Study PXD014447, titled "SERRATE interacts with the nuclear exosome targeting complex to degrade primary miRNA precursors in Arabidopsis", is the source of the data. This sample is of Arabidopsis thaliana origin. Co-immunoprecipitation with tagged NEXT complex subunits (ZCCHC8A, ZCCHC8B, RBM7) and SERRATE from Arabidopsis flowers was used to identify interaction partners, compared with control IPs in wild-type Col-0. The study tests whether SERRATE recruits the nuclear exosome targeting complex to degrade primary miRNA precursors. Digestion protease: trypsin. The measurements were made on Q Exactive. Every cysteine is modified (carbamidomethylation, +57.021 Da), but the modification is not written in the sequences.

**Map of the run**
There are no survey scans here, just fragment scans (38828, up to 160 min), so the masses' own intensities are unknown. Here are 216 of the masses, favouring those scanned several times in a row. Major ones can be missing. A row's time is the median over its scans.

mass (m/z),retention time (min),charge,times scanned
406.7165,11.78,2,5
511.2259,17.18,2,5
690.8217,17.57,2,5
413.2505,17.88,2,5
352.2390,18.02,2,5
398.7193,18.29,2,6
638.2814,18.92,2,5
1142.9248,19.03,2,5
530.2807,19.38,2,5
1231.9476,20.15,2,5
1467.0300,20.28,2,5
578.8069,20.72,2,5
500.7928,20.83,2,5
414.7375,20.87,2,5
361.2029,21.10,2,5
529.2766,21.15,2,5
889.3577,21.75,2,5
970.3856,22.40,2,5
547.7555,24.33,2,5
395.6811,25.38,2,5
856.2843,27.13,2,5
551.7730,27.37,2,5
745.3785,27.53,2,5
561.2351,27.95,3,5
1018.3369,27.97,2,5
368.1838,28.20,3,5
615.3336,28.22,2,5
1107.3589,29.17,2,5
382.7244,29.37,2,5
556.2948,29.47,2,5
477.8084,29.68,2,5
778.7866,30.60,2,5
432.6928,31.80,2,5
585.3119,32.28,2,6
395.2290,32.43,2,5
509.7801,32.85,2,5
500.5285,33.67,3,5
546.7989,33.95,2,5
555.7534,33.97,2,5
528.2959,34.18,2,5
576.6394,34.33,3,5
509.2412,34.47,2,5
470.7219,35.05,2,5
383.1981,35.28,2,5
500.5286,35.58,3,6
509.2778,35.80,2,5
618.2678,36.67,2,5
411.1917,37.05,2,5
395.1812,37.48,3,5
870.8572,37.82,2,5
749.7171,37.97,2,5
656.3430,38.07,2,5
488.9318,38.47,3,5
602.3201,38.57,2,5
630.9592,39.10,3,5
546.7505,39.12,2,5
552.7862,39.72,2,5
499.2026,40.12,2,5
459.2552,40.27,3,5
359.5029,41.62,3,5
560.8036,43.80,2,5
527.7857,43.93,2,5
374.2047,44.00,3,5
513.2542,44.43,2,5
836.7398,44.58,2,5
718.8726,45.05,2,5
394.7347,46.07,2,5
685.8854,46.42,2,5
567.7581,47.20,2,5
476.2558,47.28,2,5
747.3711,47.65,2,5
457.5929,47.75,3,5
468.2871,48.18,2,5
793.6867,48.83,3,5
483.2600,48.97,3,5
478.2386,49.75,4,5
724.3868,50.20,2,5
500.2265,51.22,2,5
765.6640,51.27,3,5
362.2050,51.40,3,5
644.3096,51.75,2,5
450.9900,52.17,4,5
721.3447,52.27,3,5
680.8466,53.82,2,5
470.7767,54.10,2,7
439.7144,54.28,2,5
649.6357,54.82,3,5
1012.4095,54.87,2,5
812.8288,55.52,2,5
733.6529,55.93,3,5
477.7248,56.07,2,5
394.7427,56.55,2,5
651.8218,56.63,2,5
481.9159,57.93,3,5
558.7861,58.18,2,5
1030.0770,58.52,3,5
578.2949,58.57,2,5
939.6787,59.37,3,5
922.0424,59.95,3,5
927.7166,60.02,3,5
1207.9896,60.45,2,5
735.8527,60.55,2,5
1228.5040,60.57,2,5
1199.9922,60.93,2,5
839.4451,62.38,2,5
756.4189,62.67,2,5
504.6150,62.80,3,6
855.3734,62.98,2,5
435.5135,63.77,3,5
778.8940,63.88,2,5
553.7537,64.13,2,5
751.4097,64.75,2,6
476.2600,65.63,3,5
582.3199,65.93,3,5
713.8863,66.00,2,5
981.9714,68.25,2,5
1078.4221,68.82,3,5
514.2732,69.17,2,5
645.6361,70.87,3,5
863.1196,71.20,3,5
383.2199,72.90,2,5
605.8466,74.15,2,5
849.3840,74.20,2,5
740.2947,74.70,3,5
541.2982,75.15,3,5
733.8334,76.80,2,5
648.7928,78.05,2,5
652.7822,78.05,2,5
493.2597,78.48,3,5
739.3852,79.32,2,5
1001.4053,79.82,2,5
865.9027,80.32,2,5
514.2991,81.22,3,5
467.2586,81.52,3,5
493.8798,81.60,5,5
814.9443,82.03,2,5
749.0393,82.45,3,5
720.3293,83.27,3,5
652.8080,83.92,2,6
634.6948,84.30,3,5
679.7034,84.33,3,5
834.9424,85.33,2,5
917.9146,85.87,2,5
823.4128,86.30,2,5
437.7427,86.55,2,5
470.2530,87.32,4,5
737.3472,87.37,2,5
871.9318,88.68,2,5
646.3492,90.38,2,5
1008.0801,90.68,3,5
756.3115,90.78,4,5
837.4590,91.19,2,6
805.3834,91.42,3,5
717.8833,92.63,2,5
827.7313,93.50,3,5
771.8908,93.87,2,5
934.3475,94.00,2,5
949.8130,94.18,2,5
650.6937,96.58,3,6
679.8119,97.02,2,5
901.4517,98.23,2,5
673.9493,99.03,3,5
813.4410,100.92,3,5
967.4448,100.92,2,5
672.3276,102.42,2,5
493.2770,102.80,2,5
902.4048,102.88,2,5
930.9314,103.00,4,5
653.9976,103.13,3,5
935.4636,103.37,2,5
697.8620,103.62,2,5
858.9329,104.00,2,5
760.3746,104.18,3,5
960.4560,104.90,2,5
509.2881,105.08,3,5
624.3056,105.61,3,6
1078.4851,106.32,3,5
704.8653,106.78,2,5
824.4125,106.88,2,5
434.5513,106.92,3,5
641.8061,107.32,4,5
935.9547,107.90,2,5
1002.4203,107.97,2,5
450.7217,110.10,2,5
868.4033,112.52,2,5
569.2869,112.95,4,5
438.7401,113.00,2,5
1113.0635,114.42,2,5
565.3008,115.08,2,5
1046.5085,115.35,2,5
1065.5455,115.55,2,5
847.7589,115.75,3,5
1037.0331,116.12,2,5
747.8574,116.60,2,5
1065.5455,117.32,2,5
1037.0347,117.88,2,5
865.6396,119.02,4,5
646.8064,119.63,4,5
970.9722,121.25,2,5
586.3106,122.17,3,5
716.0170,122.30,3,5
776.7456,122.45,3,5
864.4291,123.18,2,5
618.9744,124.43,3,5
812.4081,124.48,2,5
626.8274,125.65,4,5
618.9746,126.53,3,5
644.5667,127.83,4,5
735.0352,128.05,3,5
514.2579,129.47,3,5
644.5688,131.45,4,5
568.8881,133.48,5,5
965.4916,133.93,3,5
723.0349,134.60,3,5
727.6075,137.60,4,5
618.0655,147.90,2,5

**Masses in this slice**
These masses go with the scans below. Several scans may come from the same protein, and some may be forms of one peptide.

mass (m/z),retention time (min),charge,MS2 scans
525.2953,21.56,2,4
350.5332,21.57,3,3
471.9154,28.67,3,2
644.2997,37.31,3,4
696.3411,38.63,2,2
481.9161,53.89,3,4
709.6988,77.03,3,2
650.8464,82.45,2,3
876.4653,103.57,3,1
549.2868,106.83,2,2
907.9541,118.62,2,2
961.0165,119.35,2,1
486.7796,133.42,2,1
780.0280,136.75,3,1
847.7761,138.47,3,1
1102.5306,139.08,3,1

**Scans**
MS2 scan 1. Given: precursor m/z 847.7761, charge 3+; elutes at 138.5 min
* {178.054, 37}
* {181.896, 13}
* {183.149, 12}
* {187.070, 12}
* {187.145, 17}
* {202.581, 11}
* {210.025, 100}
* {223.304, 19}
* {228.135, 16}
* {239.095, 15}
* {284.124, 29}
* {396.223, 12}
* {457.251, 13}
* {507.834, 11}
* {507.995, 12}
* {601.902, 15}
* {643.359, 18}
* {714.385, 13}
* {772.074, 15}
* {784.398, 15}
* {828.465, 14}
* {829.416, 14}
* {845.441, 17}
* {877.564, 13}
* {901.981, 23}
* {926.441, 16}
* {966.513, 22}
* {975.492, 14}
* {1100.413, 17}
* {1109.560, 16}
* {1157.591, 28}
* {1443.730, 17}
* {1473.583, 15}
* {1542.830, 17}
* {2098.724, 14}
Interpreted peaks:
ion	m/z
y7	845.441
y12	1443.730
y13 +V	1542.830
y14^2+ +I	828.465
y15^2+ +F	901.981
y16^2+ +E	966.513
y20^2+	1157.591
b2 +IN	228.135
b4 +PA	396.223
int. PAD	284.124
Best candidate: INPADVEFIVNELEIEKNVAER [probable]
Source protein: Nascent polypeptide-associated complex subunit alpha-like UBA domain-containing protein (At3g06610, A0A384KCV4)

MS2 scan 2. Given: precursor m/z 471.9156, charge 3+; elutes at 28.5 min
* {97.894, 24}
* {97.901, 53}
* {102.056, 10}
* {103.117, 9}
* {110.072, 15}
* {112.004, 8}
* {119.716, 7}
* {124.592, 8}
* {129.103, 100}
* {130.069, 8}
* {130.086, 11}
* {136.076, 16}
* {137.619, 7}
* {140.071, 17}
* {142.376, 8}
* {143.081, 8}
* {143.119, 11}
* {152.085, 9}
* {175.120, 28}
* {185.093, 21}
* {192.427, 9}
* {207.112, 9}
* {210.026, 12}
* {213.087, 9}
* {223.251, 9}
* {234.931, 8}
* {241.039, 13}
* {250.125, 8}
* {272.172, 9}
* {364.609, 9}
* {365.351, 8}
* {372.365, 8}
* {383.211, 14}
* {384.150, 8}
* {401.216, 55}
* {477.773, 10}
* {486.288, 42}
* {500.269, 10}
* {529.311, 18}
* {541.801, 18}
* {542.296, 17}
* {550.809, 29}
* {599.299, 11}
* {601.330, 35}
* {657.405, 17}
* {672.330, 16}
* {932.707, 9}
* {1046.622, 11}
Interpreted peaks:
ion	m/z
y1 +R	175.120
y3 +PE	401.216
y4 +K	529.311
y5 +K	657.405
y8^2+ +NTV	486.288
y9^2+ +E	550.809
y10^2+ +T	601.330
b2 +(pyro)-QT	213.087
y8-NH3^2+	477.773
y9-H2O^2+	541.801
y9-NH3^2+	542.296
a2	185.093
immonium E	102.056
Best candidate: (pyro)-QTTENTVKKPER [secure]
Source protein: At1g13730 (At1g13730, Q9LMX6)

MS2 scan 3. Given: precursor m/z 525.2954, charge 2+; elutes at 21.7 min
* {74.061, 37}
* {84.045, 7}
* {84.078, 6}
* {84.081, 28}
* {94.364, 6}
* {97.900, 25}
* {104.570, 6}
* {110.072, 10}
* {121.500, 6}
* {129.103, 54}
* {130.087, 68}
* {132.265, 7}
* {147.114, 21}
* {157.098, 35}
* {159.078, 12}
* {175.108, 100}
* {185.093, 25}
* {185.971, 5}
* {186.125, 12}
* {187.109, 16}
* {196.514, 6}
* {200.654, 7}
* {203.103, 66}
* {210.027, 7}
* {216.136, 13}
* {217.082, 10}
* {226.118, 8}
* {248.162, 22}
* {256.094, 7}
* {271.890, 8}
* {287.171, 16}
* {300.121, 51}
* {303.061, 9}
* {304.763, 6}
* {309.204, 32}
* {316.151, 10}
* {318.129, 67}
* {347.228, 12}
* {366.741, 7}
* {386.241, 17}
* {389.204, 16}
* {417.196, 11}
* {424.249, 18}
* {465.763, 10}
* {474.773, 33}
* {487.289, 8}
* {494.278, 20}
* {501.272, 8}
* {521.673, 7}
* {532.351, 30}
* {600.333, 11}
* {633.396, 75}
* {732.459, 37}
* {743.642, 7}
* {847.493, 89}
Interpreted peaks:
ion	m/z
y1 +K	147.114
y2 +T	248.162
y3 +V	347.228
y5 +GK	532.351
y6 +T	633.396
y7 +V	732.459
y7^2+	366.741
y8 +D	847.493
y8^2+	424.249
y9^2+ +T	474.773
b2 +TT	203.103
b3 +D	318.129
b4 +V	417.196
y1-H2O	129.103
y1-NH3	130.087
y9-H2O^2+	465.763
b2-H2O	185.093
b3-H2O	300.121
a1	74.061
a2	175.108
a4	389.204
int. TG	159.078
int. GK	186.125
int. TD	217.082
int. TGK	287.171
int. TDV	316.151
int. VTGK	386.241
immonium K-NH3	84.081
Best candidate: TTDVTGKVTK [secure]
Source protein: Elongation factor Tu, chloroplastic (TUFA, P17745)

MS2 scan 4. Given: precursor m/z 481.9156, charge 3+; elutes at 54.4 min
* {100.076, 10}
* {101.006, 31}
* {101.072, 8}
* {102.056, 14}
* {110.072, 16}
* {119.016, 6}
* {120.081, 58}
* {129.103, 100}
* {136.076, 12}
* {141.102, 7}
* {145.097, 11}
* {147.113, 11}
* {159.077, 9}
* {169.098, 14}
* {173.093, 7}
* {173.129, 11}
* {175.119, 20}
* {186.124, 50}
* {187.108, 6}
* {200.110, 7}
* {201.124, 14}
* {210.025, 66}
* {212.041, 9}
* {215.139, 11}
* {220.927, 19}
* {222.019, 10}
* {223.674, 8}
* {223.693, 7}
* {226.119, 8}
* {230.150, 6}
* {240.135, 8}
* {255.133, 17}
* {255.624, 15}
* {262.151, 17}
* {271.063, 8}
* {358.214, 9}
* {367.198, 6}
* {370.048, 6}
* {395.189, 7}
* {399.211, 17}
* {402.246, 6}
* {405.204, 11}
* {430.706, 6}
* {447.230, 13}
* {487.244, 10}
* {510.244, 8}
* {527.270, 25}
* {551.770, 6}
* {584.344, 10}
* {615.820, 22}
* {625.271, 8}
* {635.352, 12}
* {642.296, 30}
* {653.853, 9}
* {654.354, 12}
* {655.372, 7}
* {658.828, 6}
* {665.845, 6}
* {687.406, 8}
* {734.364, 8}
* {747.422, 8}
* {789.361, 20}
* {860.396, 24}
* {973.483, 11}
Interpreted peaks:
ion	m/z
y1 +R	175.119
y2 +S	262.151
y3 +H	399.211
y3^2+	200.110
y4 +Q	527.270
y5 +D	642.296
y6 +F	789.361
y6^2+	395.189
y7 +A	860.396
y7^2+	430.706
y8 +I	973.483
y8^2+	487.244
y9^2+ +E	551.770
y10^2+ +K	615.820
b5	584.344
b6 +A	655.372
y4-NH3	510.244
y4-H2O^2+	255.133
y4-NH3^2+	255.624
y5-NH3	625.271
a2	186.124
immonium Q	101.072
immonium E	102.056
immonium H	110.072
immonium F	120.081
Best candidate: NVKEIAFDQHSR [secure]
Source protein: Chaperonin 60 subunit alpha 1, chloroplastic (CPN60A1, P21238)

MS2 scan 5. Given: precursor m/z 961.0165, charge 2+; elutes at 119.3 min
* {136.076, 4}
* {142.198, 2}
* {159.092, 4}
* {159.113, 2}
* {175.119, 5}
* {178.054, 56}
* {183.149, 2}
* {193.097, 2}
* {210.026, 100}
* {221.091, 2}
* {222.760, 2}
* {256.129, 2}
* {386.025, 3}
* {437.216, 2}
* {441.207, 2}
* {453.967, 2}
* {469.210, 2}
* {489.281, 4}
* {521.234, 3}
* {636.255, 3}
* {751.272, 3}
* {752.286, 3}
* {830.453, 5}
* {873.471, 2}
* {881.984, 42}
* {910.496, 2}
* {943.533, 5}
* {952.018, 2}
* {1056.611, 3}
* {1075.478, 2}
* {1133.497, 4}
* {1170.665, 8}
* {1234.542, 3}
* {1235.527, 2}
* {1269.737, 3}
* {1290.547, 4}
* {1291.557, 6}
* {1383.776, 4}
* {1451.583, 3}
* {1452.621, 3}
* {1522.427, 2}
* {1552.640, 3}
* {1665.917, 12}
Interpreted peaks:
ion	m/z
y1 +R	175.119
y4 +SQV	489.281
y7 +NNL	830.453
y8 +L	943.533
y9 +L	1056.611
y10 +N	1170.665
y11 +V	1269.737
y12 +N	1383.776
y16	1665.917
y17^2+ +P	881.984
y18^2+ +G	910.496
b3 +TGP	256.129
y17-NH3^2+	873.471
parent-H2O^2+	952.018
Best candidate: TGPPGGANVNLLNNLSQVR [secure]
Source protein: Mediator of RNA polymerase II transcription subunit 25 (MED25, Q7XYY2)

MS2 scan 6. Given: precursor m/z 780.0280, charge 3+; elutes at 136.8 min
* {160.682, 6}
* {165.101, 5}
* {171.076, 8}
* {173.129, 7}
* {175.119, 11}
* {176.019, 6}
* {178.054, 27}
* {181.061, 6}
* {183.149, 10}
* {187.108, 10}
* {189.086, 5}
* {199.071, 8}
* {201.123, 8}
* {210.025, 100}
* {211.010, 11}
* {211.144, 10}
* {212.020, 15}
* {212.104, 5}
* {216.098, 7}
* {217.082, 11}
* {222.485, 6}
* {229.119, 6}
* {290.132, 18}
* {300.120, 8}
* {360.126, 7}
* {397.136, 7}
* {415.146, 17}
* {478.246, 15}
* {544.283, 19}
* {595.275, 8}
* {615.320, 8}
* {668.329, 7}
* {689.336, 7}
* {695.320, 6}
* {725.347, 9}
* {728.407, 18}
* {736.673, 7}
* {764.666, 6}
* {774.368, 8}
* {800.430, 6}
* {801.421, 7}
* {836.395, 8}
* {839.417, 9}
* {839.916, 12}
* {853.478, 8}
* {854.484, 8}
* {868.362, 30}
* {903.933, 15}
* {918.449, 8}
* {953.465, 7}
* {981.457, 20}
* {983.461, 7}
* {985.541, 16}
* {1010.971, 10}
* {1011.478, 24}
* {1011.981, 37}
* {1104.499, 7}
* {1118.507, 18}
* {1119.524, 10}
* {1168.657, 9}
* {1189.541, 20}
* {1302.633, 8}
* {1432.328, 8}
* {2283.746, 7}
Interpreted peaks:
ion	m/z
y1 +R	175.119
y4 +TMA	478.246
y8	868.362
y9 +I	981.457
y10 +H	1118.507
y11 +A	1189.541
y11^2+	595.275
y12 +I	1302.633
y13^2+ +F	725.347
y15^2+ +DL	839.417
y16^2+ +E	903.933
y17^2+ +V	953.465
y18^2+ +D	1010.971
b2 +ES	217.082
b2-H2O	199.071
b3-H2O	300.120
b4-H2O	415.146
a2	189.086
a3	290.132
y15^2+ 13C	839.916
Best candidate: ESTDVEDLFIAHISGMDTMAR [secure]
Source protein: Xylose isomerase (XYLA, Q9FKK7)

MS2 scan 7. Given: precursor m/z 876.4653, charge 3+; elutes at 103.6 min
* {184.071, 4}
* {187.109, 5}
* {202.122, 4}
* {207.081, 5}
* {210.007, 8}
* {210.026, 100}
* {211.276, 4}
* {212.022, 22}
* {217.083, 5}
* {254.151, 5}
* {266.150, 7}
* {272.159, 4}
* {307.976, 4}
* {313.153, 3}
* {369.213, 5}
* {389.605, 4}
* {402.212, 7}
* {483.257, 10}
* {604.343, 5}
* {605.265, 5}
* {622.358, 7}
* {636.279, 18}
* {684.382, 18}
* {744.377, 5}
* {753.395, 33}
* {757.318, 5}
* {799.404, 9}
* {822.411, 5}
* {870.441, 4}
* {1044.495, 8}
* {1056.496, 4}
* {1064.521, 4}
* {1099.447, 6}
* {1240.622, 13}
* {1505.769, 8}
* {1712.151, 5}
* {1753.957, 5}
Interpreted peaks:
ion	m/z
y6	684.382
y7 +N(deam)	799.404
y8 +A	870.441
y10 +SS	1044.495
y12 +PV	1240.622
y15 +PPA	1505.769
y15^2+	753.395
b3 +ATV	272.159
y15-H2O^2+	744.377
b3-H2O	254.151
b7-H2O	622.358
int. PPA	266.150
int. TVAP	369.213
int. PVTGQ	483.257
Best candidate: ATVAPSIPVTGQPPAPVSSAN(deam)GPIQNR [uncertain]; else ATVAPSLPVTGQPPAPVSSAN(deam)GPIQNR [uncertain]
Source protein: Mediator of RNA polymerase II transcription subunit 25 (MED25, Q7XYY2)

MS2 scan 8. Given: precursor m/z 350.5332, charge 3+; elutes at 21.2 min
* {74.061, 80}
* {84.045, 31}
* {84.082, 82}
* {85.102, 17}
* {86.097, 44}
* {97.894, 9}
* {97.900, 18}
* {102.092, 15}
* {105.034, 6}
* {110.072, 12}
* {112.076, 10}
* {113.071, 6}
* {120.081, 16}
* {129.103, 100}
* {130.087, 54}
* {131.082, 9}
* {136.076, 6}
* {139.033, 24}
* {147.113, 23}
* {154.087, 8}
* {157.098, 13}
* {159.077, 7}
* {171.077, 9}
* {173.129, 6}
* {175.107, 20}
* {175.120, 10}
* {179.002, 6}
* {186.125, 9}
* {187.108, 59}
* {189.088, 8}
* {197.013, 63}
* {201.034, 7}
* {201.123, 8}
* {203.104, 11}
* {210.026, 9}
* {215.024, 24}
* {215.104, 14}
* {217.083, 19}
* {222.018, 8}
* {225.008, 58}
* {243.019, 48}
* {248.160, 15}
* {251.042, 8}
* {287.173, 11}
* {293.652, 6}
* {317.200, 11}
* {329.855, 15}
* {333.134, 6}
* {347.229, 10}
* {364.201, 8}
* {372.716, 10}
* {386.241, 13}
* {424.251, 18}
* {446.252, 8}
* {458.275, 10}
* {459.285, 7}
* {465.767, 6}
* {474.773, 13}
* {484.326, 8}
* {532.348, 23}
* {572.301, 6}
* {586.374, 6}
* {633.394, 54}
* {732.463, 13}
The same neutral mass as scan 3, at another charge. Shared peaks include that scan's y1, y2, y3, y5, y6, y7, y8^2+ and y9^2+.
Interpreted peaks:
ion	m/z
y1 +K	147.113
y1^2+	74.061
y2 +T	248.160
y3 +V	347.229
y5 +GK	532.348
y6 +T	633.394
y6^2+	317.200
y7 +V	732.463
y8^2+ +D	424.251
y9^2+ +T	474.773
b2 +TT	203.104
y1-H2O	129.103
y1-NH3	130.087
y9-H2O^2+	465.767
a2	175.107
int. TGK	287.173
int. VTGK	386.241
immonium K-NH3	84.082
Best candidate: TTDVTGKVTK [secure]
Source protein: Elongation factor Tu, chloroplastic (TUFA, P17745)

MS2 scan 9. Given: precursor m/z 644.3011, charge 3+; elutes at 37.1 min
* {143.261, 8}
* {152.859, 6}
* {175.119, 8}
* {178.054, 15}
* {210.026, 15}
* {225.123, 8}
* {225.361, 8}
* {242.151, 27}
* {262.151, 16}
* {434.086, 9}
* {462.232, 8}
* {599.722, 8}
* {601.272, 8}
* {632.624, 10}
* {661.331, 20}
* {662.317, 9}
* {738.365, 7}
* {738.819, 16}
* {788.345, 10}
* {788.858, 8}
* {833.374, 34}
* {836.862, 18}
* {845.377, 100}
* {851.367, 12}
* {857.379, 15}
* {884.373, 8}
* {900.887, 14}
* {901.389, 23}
Interpreted peaks:
ion	m/z
y1 +R	175.119
y2 +S	262.151
y4 +AE	462.232
y6 +AQ	661.331
y8 +GD	833.374
y13^2+	738.819
y14^2+ +V	788.345
y15^2+ +N	845.377
b2 +LQ	242.151
y15-NH3^2+	836.862
y16-NH3^2+	900.887
b2-NH3	225.123
y16-NH3^2+ 13C	901.389
Best candidate: LQNVERNEN(deam)GDAQAESR [probable]; else LQNVERN(deam)ENGDAQAESR [outside chance]
Source protein: Mediator of RNA polymerase II transcription subunit 25 (MED25, Q7XYY2)

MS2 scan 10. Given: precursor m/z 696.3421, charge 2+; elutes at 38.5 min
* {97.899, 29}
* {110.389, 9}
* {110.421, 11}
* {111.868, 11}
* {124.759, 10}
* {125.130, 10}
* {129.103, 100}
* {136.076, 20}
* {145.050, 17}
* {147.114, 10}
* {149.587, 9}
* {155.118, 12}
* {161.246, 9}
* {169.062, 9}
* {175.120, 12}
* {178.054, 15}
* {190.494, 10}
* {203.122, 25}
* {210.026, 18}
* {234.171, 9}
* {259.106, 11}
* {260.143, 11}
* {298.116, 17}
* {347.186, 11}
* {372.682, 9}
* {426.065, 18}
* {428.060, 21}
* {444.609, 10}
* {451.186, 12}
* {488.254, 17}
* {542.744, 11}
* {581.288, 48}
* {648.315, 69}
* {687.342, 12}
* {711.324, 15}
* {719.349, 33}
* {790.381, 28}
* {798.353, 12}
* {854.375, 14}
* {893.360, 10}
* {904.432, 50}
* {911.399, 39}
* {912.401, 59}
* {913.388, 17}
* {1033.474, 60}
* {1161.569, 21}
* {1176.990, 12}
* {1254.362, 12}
Interpreted peaks:
ion	m/z
y1 +R	175.120
y6	648.315
y7 +A	719.349
y8 +A	790.381
y9 +N	904.432
y10 +E	1033.474
y11 +K	1161.569
y11^2+	581.288
b4	488.254
a2	203.122
parent-H2O^2+	687.342
Best candidate: VMKENAAPMSASR [secure]
Source protein: Nuclear transport factor 2 (NTF2) family protein with RNA binding (RRM-RBD-RNP motifs) domain-containing protein (At3g25150, F4J8X6)

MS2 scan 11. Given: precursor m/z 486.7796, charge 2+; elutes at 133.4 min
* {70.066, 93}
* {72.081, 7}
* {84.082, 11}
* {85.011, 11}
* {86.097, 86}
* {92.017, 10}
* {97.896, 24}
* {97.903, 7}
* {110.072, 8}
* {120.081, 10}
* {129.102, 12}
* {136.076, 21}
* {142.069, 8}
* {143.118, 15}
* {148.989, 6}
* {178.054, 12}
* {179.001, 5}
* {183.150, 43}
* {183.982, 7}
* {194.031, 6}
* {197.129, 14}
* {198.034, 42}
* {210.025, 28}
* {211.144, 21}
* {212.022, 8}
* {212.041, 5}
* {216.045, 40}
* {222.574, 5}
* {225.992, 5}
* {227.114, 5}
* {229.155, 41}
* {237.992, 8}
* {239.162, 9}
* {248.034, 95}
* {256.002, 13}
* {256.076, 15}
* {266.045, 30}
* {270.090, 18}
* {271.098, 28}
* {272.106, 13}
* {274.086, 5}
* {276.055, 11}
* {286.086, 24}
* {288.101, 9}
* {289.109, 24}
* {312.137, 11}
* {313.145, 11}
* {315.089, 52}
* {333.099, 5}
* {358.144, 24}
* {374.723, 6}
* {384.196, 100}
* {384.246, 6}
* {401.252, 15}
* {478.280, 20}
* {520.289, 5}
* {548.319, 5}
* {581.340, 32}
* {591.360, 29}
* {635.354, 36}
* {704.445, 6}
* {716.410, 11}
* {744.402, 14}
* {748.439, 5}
Interpreted peaks:
ion	m/z
y2 +PL	229.155
y4 +RY	548.319
y5 +S	635.354
y6 +L	748.439
y6^2+	374.723
b5	581.340
b6 +Y	744.402
y2-H2O	211.144
a2	197.129
a6	716.410
int. LSRY	520.289
immonium P	70.066
immonium L/I	86.097
immonium Y	136.076
Best candidate: (pyro)-QLLSRYPL [secure]
Source protein: Nascent polypeptide-associated complex subunit alpha-like UBA domain-containing protein (At3g06610, A0A384KCV4)

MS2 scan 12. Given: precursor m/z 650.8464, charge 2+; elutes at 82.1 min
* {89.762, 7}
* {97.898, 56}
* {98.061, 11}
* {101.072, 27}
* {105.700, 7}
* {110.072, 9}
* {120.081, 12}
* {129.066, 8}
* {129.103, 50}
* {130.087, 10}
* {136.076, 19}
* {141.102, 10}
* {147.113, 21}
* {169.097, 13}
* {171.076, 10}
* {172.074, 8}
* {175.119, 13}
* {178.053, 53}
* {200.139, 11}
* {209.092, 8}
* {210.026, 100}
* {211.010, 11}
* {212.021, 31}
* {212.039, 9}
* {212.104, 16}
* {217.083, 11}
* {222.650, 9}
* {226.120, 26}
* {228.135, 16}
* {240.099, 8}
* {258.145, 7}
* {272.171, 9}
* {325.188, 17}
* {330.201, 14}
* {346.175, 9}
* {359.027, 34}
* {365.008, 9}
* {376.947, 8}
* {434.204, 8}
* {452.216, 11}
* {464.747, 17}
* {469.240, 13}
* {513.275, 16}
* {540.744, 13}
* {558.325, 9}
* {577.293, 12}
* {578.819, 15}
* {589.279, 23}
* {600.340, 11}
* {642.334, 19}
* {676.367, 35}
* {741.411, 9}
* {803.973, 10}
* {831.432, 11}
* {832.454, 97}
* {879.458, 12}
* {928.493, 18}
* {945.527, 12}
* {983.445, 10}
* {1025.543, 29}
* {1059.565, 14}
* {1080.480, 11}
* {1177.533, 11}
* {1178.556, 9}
Interpreted peaks:
ion	m/z
y1 +R	175.119
y5	577.293
y6 +V	676.367
y8 +GV	832.454
y9 +L	945.527
y10 +N	1059.565
y11^2+ +P	578.819
b5	469.240
y9-NH3	928.493
b5-NH3	452.216
parent-NH3^2+	642.334
int. PNL	325.188
Best candidate: SGPNLGVVSSEVR [secure]
Source protein: Mediator of RNA polymerase II transcription subunit 18 (MED18, Q9SJZ6)

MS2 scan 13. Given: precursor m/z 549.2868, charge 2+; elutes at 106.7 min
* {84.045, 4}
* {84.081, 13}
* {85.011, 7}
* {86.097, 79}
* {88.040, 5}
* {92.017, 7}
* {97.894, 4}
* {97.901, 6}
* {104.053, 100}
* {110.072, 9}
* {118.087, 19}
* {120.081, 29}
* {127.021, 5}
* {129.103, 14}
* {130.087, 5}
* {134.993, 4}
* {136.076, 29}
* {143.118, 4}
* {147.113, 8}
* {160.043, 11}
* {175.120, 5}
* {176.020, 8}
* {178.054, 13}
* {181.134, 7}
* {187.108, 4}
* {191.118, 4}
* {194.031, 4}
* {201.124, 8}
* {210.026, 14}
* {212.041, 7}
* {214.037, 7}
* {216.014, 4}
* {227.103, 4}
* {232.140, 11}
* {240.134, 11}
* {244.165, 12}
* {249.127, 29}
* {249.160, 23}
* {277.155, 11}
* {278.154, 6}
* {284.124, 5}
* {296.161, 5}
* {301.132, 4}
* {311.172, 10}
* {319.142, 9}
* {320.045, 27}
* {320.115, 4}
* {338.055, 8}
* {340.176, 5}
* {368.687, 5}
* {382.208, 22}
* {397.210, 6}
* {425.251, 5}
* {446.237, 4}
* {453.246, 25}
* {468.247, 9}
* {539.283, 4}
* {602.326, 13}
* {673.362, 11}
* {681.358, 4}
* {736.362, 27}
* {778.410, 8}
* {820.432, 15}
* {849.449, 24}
Interpreted peaks:
ion	m/z
y1 +V	118.087
y2 +M	249.127
b3 +APA	240.134
b4 +A	311.172
b5 +A	382.208
b6 +A	453.246
b9 +PEG	736.362
b10 +L	849.449
a6	425.251
int. PE	227.103
int. PEG	284.124
int. PEGL	397.210
immonium E-H2O	84.045
immonium L/I	86.097
immonium M	104.053
Best candidate: APAAAAPEGLMV [secure]
Source protein: Chaperonin 60 subunit alpha 1, chloroplastic (CPN60A1, P21238)
Apparently also in the isolation window: YLFAGVVDGR (2+), giving y1 175.120, y2 232.140, b2 277.155, y4 446.237, y6 602.326, y7 673.362, y8 820.432

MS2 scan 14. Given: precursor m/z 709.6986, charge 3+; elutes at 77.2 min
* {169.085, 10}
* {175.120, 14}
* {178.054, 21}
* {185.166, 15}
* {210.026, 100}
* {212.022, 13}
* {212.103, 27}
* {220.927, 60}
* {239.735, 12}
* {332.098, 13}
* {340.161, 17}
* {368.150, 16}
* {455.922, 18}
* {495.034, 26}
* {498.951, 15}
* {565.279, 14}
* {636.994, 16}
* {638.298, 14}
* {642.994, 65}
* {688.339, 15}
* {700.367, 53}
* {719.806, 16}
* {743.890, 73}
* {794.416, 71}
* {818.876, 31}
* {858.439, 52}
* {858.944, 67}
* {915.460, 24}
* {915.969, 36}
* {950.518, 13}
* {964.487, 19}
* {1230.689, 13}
Interpreted peaks:
ion	m/z
y1 +R	175.120
y12^2+	700.367
y13^2+ +S	743.890
y14^2+ +T	794.416
y15^2+ +Q	858.439
y16^2+ +N	915.460
y17^3+ +P	642.994
int. PNQ	340.161
y15^2+ 13C	858.944
y16^2+ 13C	915.969
Best candidate: LSPNQTSPVESELRQQSAR [probable]
Source protein: Pleckstrin homology (PH) domain-containing protein (DL4605C, F4JNE2)

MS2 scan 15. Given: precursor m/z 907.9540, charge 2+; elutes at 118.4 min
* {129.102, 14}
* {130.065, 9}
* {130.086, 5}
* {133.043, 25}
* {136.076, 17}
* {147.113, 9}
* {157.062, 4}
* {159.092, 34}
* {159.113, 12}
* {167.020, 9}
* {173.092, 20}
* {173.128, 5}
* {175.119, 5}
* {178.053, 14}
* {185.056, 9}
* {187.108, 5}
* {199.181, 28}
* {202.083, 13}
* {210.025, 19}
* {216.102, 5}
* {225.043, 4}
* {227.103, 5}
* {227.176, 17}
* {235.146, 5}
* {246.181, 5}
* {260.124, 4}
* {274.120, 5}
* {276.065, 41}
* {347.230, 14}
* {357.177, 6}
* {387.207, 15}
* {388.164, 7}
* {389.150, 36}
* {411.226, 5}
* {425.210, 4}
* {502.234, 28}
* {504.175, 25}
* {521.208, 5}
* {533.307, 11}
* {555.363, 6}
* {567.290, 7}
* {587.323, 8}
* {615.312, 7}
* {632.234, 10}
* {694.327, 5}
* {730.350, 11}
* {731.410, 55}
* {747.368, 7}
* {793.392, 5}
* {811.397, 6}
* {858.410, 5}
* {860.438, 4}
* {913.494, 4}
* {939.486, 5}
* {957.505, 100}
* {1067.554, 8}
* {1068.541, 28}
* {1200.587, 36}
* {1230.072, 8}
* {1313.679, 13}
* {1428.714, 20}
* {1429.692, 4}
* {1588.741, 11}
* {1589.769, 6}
Interpreted peaks:
ion	m/z
y1 +K	147.113
y2 +V	246.181
y3 +T	347.230
y4 +W	533.307
y6 +PT	731.410
y7 +E	860.438
y8 +P	957.505
y10 +DQ	1200.587
y11 +L	1313.679
y12 +D	1428.714
y13 +C	1588.741
b2 +LL	227.176
b3 +C	387.207
b4 +D	502.234
b5 +L	615.312
b6 +D	730.350
b7 +Q	858.410
y1-H2O	129.102
y1-NH3	130.086
y8-H2O	939.486
y9-H2O	1067.554
y9-NH3	1068.541
a2	199.181
a5	587.323
int. PE	227.103
int. LC	274.120
int. CD	276.065
int. LDQ	357.177
int. LCD	389.150
int. CDLD	504.175
immonium C(cam)	133.043
immonium W	159.092
Best candidate: LLCDLDQPEPTWTVK [secure]
Source protein: Mediator of RNA polymerase II transcription subunit 18 (MED18, Q9SJZ6)

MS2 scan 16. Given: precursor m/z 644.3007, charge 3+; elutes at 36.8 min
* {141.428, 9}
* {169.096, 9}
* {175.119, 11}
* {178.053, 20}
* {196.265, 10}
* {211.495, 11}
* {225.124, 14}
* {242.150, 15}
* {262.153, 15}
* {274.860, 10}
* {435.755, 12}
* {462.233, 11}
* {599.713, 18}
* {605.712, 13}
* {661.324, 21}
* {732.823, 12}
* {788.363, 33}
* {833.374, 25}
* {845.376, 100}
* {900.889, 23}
The same precursor as scan 9 and at about the same time. The peaks in common include that scan's b2, y1, y2, y4, y6, y8, y14^2+ and y15^2+.
Interpreted peaks:
ion	m/z
y1 +R	175.119
y2 +S	262.153
y4 +AE	462.233
y6 +AQ	661.324
y8 +GD	833.374
y14^2+	788.363
y15^2+ +N	845.376
b2 +LQ	242.150
y16-NH3^2+	900.889
b2-NH3	225.124
Best candidate: LQNVERNEN(deam)GDAQAESR [favoured]; else LQNVERN(deam)ENGDAQAESR [outside chance]
Source protein: Mediator of RNA polymerase II transcription subunit 25 (MED25, Q7XYY2)

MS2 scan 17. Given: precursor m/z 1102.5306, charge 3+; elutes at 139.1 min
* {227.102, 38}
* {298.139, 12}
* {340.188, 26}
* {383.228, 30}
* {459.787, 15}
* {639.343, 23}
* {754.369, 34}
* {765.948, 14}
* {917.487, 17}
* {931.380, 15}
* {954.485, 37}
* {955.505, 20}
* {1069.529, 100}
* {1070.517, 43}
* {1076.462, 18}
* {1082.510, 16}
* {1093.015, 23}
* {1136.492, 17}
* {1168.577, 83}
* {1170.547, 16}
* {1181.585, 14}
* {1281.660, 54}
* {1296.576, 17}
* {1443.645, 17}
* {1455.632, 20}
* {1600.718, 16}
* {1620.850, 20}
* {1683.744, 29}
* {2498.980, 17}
Interpreted peaks:
ion	m/z
y5	639.343
y6 +D	754.369
y8 +SI	954.485
y10 +VD	1168.577
y11 +L	1281.660
y14 +PEI	1620.850
b15	1683.744
int. PE	227.102
int. EAP	298.139
int. PEI	340.188
Best candidate: LDPTSSEGEEKFYEAPEILVDSIDYTSLR picked at isotope +2 [probable]
Source protein: Pleckstrin homology (PH) domain-containing protein (DL4605C, F4JNE2)

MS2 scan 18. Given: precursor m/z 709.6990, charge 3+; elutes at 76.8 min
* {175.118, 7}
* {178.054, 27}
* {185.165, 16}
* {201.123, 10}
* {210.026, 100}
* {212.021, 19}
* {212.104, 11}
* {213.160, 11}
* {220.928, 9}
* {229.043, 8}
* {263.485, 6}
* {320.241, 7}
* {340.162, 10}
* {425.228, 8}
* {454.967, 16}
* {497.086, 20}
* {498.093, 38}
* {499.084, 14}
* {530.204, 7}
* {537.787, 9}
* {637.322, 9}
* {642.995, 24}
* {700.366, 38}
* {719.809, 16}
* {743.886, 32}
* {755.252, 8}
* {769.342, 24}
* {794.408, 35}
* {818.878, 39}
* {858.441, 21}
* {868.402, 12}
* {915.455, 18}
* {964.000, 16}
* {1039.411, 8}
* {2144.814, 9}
The same precursor as scan 14 and at about the same time. Recurring here: scan 14's y1, y12^2+, y13^2+, y14^2+, y15^2+, y16^2+ and y17^3+.
Interpreted peaks:
ion	m/z
y1 +R	175.118
y9^2+	537.787
y12^2+ +PVE	700.366
y13^2+ +S	743.886
y14^2+ +T	794.408
y15^2+ +Q	858.441
y16^2+ +N	915.455
y17^2+ +P	964.000
y17^3+	642.995
b2 +LS	201.123
int. PNQ	340.162
Best candidate: LSPNQTSPVESELRQQSAR [probable]
Source protein: Pleckstrin homology (PH) domain-containing protein (DL4605C, F4JNE2)

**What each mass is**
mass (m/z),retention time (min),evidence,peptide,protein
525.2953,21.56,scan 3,TTDVTGKVTK,TUFA
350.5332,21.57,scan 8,TTDVTGKVTK,TUFA
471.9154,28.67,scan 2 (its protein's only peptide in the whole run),(pyro)-QTTENTVKKPER,At1g13730 (Q9LMX6) (rests on one peptide)
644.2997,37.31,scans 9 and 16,LQNVERNEN(deam)GDAQAESR (site uncertain),MED25
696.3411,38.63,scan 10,VMKENAAPMSASR,Nuclear transport factor 2 (NTF2) family protein with RNA binding (RRM-RBD-RNP motifs) domain-containing protein (F4J8X6)
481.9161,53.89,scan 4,NVKEIAFDQHSR,CPN60A1
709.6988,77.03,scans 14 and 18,LSPNQTSPVESELRQQSAR,Pleckstrin homology (PH) domain-containing protein (F4JNE2)
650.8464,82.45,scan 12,SGPNLGVVSSEVR,MED18
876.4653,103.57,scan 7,ATVAPSIPVTGQPPAPVSSAN(deam)GPIQNR (I or L uncertain),MED25
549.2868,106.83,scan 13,APAAAAPEGLMV,CPN60A1
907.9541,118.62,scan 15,LLCDLDQPEPTWTVK,MED18
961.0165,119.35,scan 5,TGPPGGANVNLLNNLSQVR,MED25
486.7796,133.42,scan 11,(pyro)-QLLSRYPL,Nascent polypeptide-associated complex subunit alpha-like UBA domain-containing protein (A0A384KCV4)
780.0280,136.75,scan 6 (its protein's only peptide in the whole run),ESTDVEDLFIAHISGMDTMAR,XYLA (rests on one peptide)
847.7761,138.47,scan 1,INPADVEFIVNELEIEKNVAER,Nascent polypeptide-associated complex subunit alpha-like UBA domain-containing protein (A0A384KCV4)
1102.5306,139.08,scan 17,LDPTSSEGEEKFYEAPEILVDSIDYTSLR picked at isotope +2,Pleckstrin homology (PH) domain-containing protein (F4JNE2)

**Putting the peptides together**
- Scans 1 and 11: 2 peptides of Nascent polypeptide-associated complex subunit alpha-like UBA domain-containing protein (At3g06610, A0A384KCV4). These scans cover residues 72-93 and 108-115 of its 115 residues.
- Scans 4 and 13: 2 peptides of Chaperonin 60 subunit alpha 1, chloroplastic (CPN60A1, P21238). These scans cover residues 47-58 and 575-586 of its 586 residues.
- Scans 5, 7, 9 and 16: 3 peptides of Mediator of RNA polymerase II transcription subunit 25 (MED25, Q7XYY2). These scans cover residues 149-165, 254-280 and 362-380 of its 836 residues.
- Scans 12 and 15: 2 peptides of Mediator of RNA polymerase II transcription subunit 18 (MED18, Q9SJZ6). These scans cover residues 43-70 of its 219 residues.
- Scans 14, 17 and 18: 2 peptides of Pleckstrin homology (PH) domain-containing protein (DL4605C, F4JNE2). These scans cover residues 1050-1078 and 2638-2656 of its 4219 residues.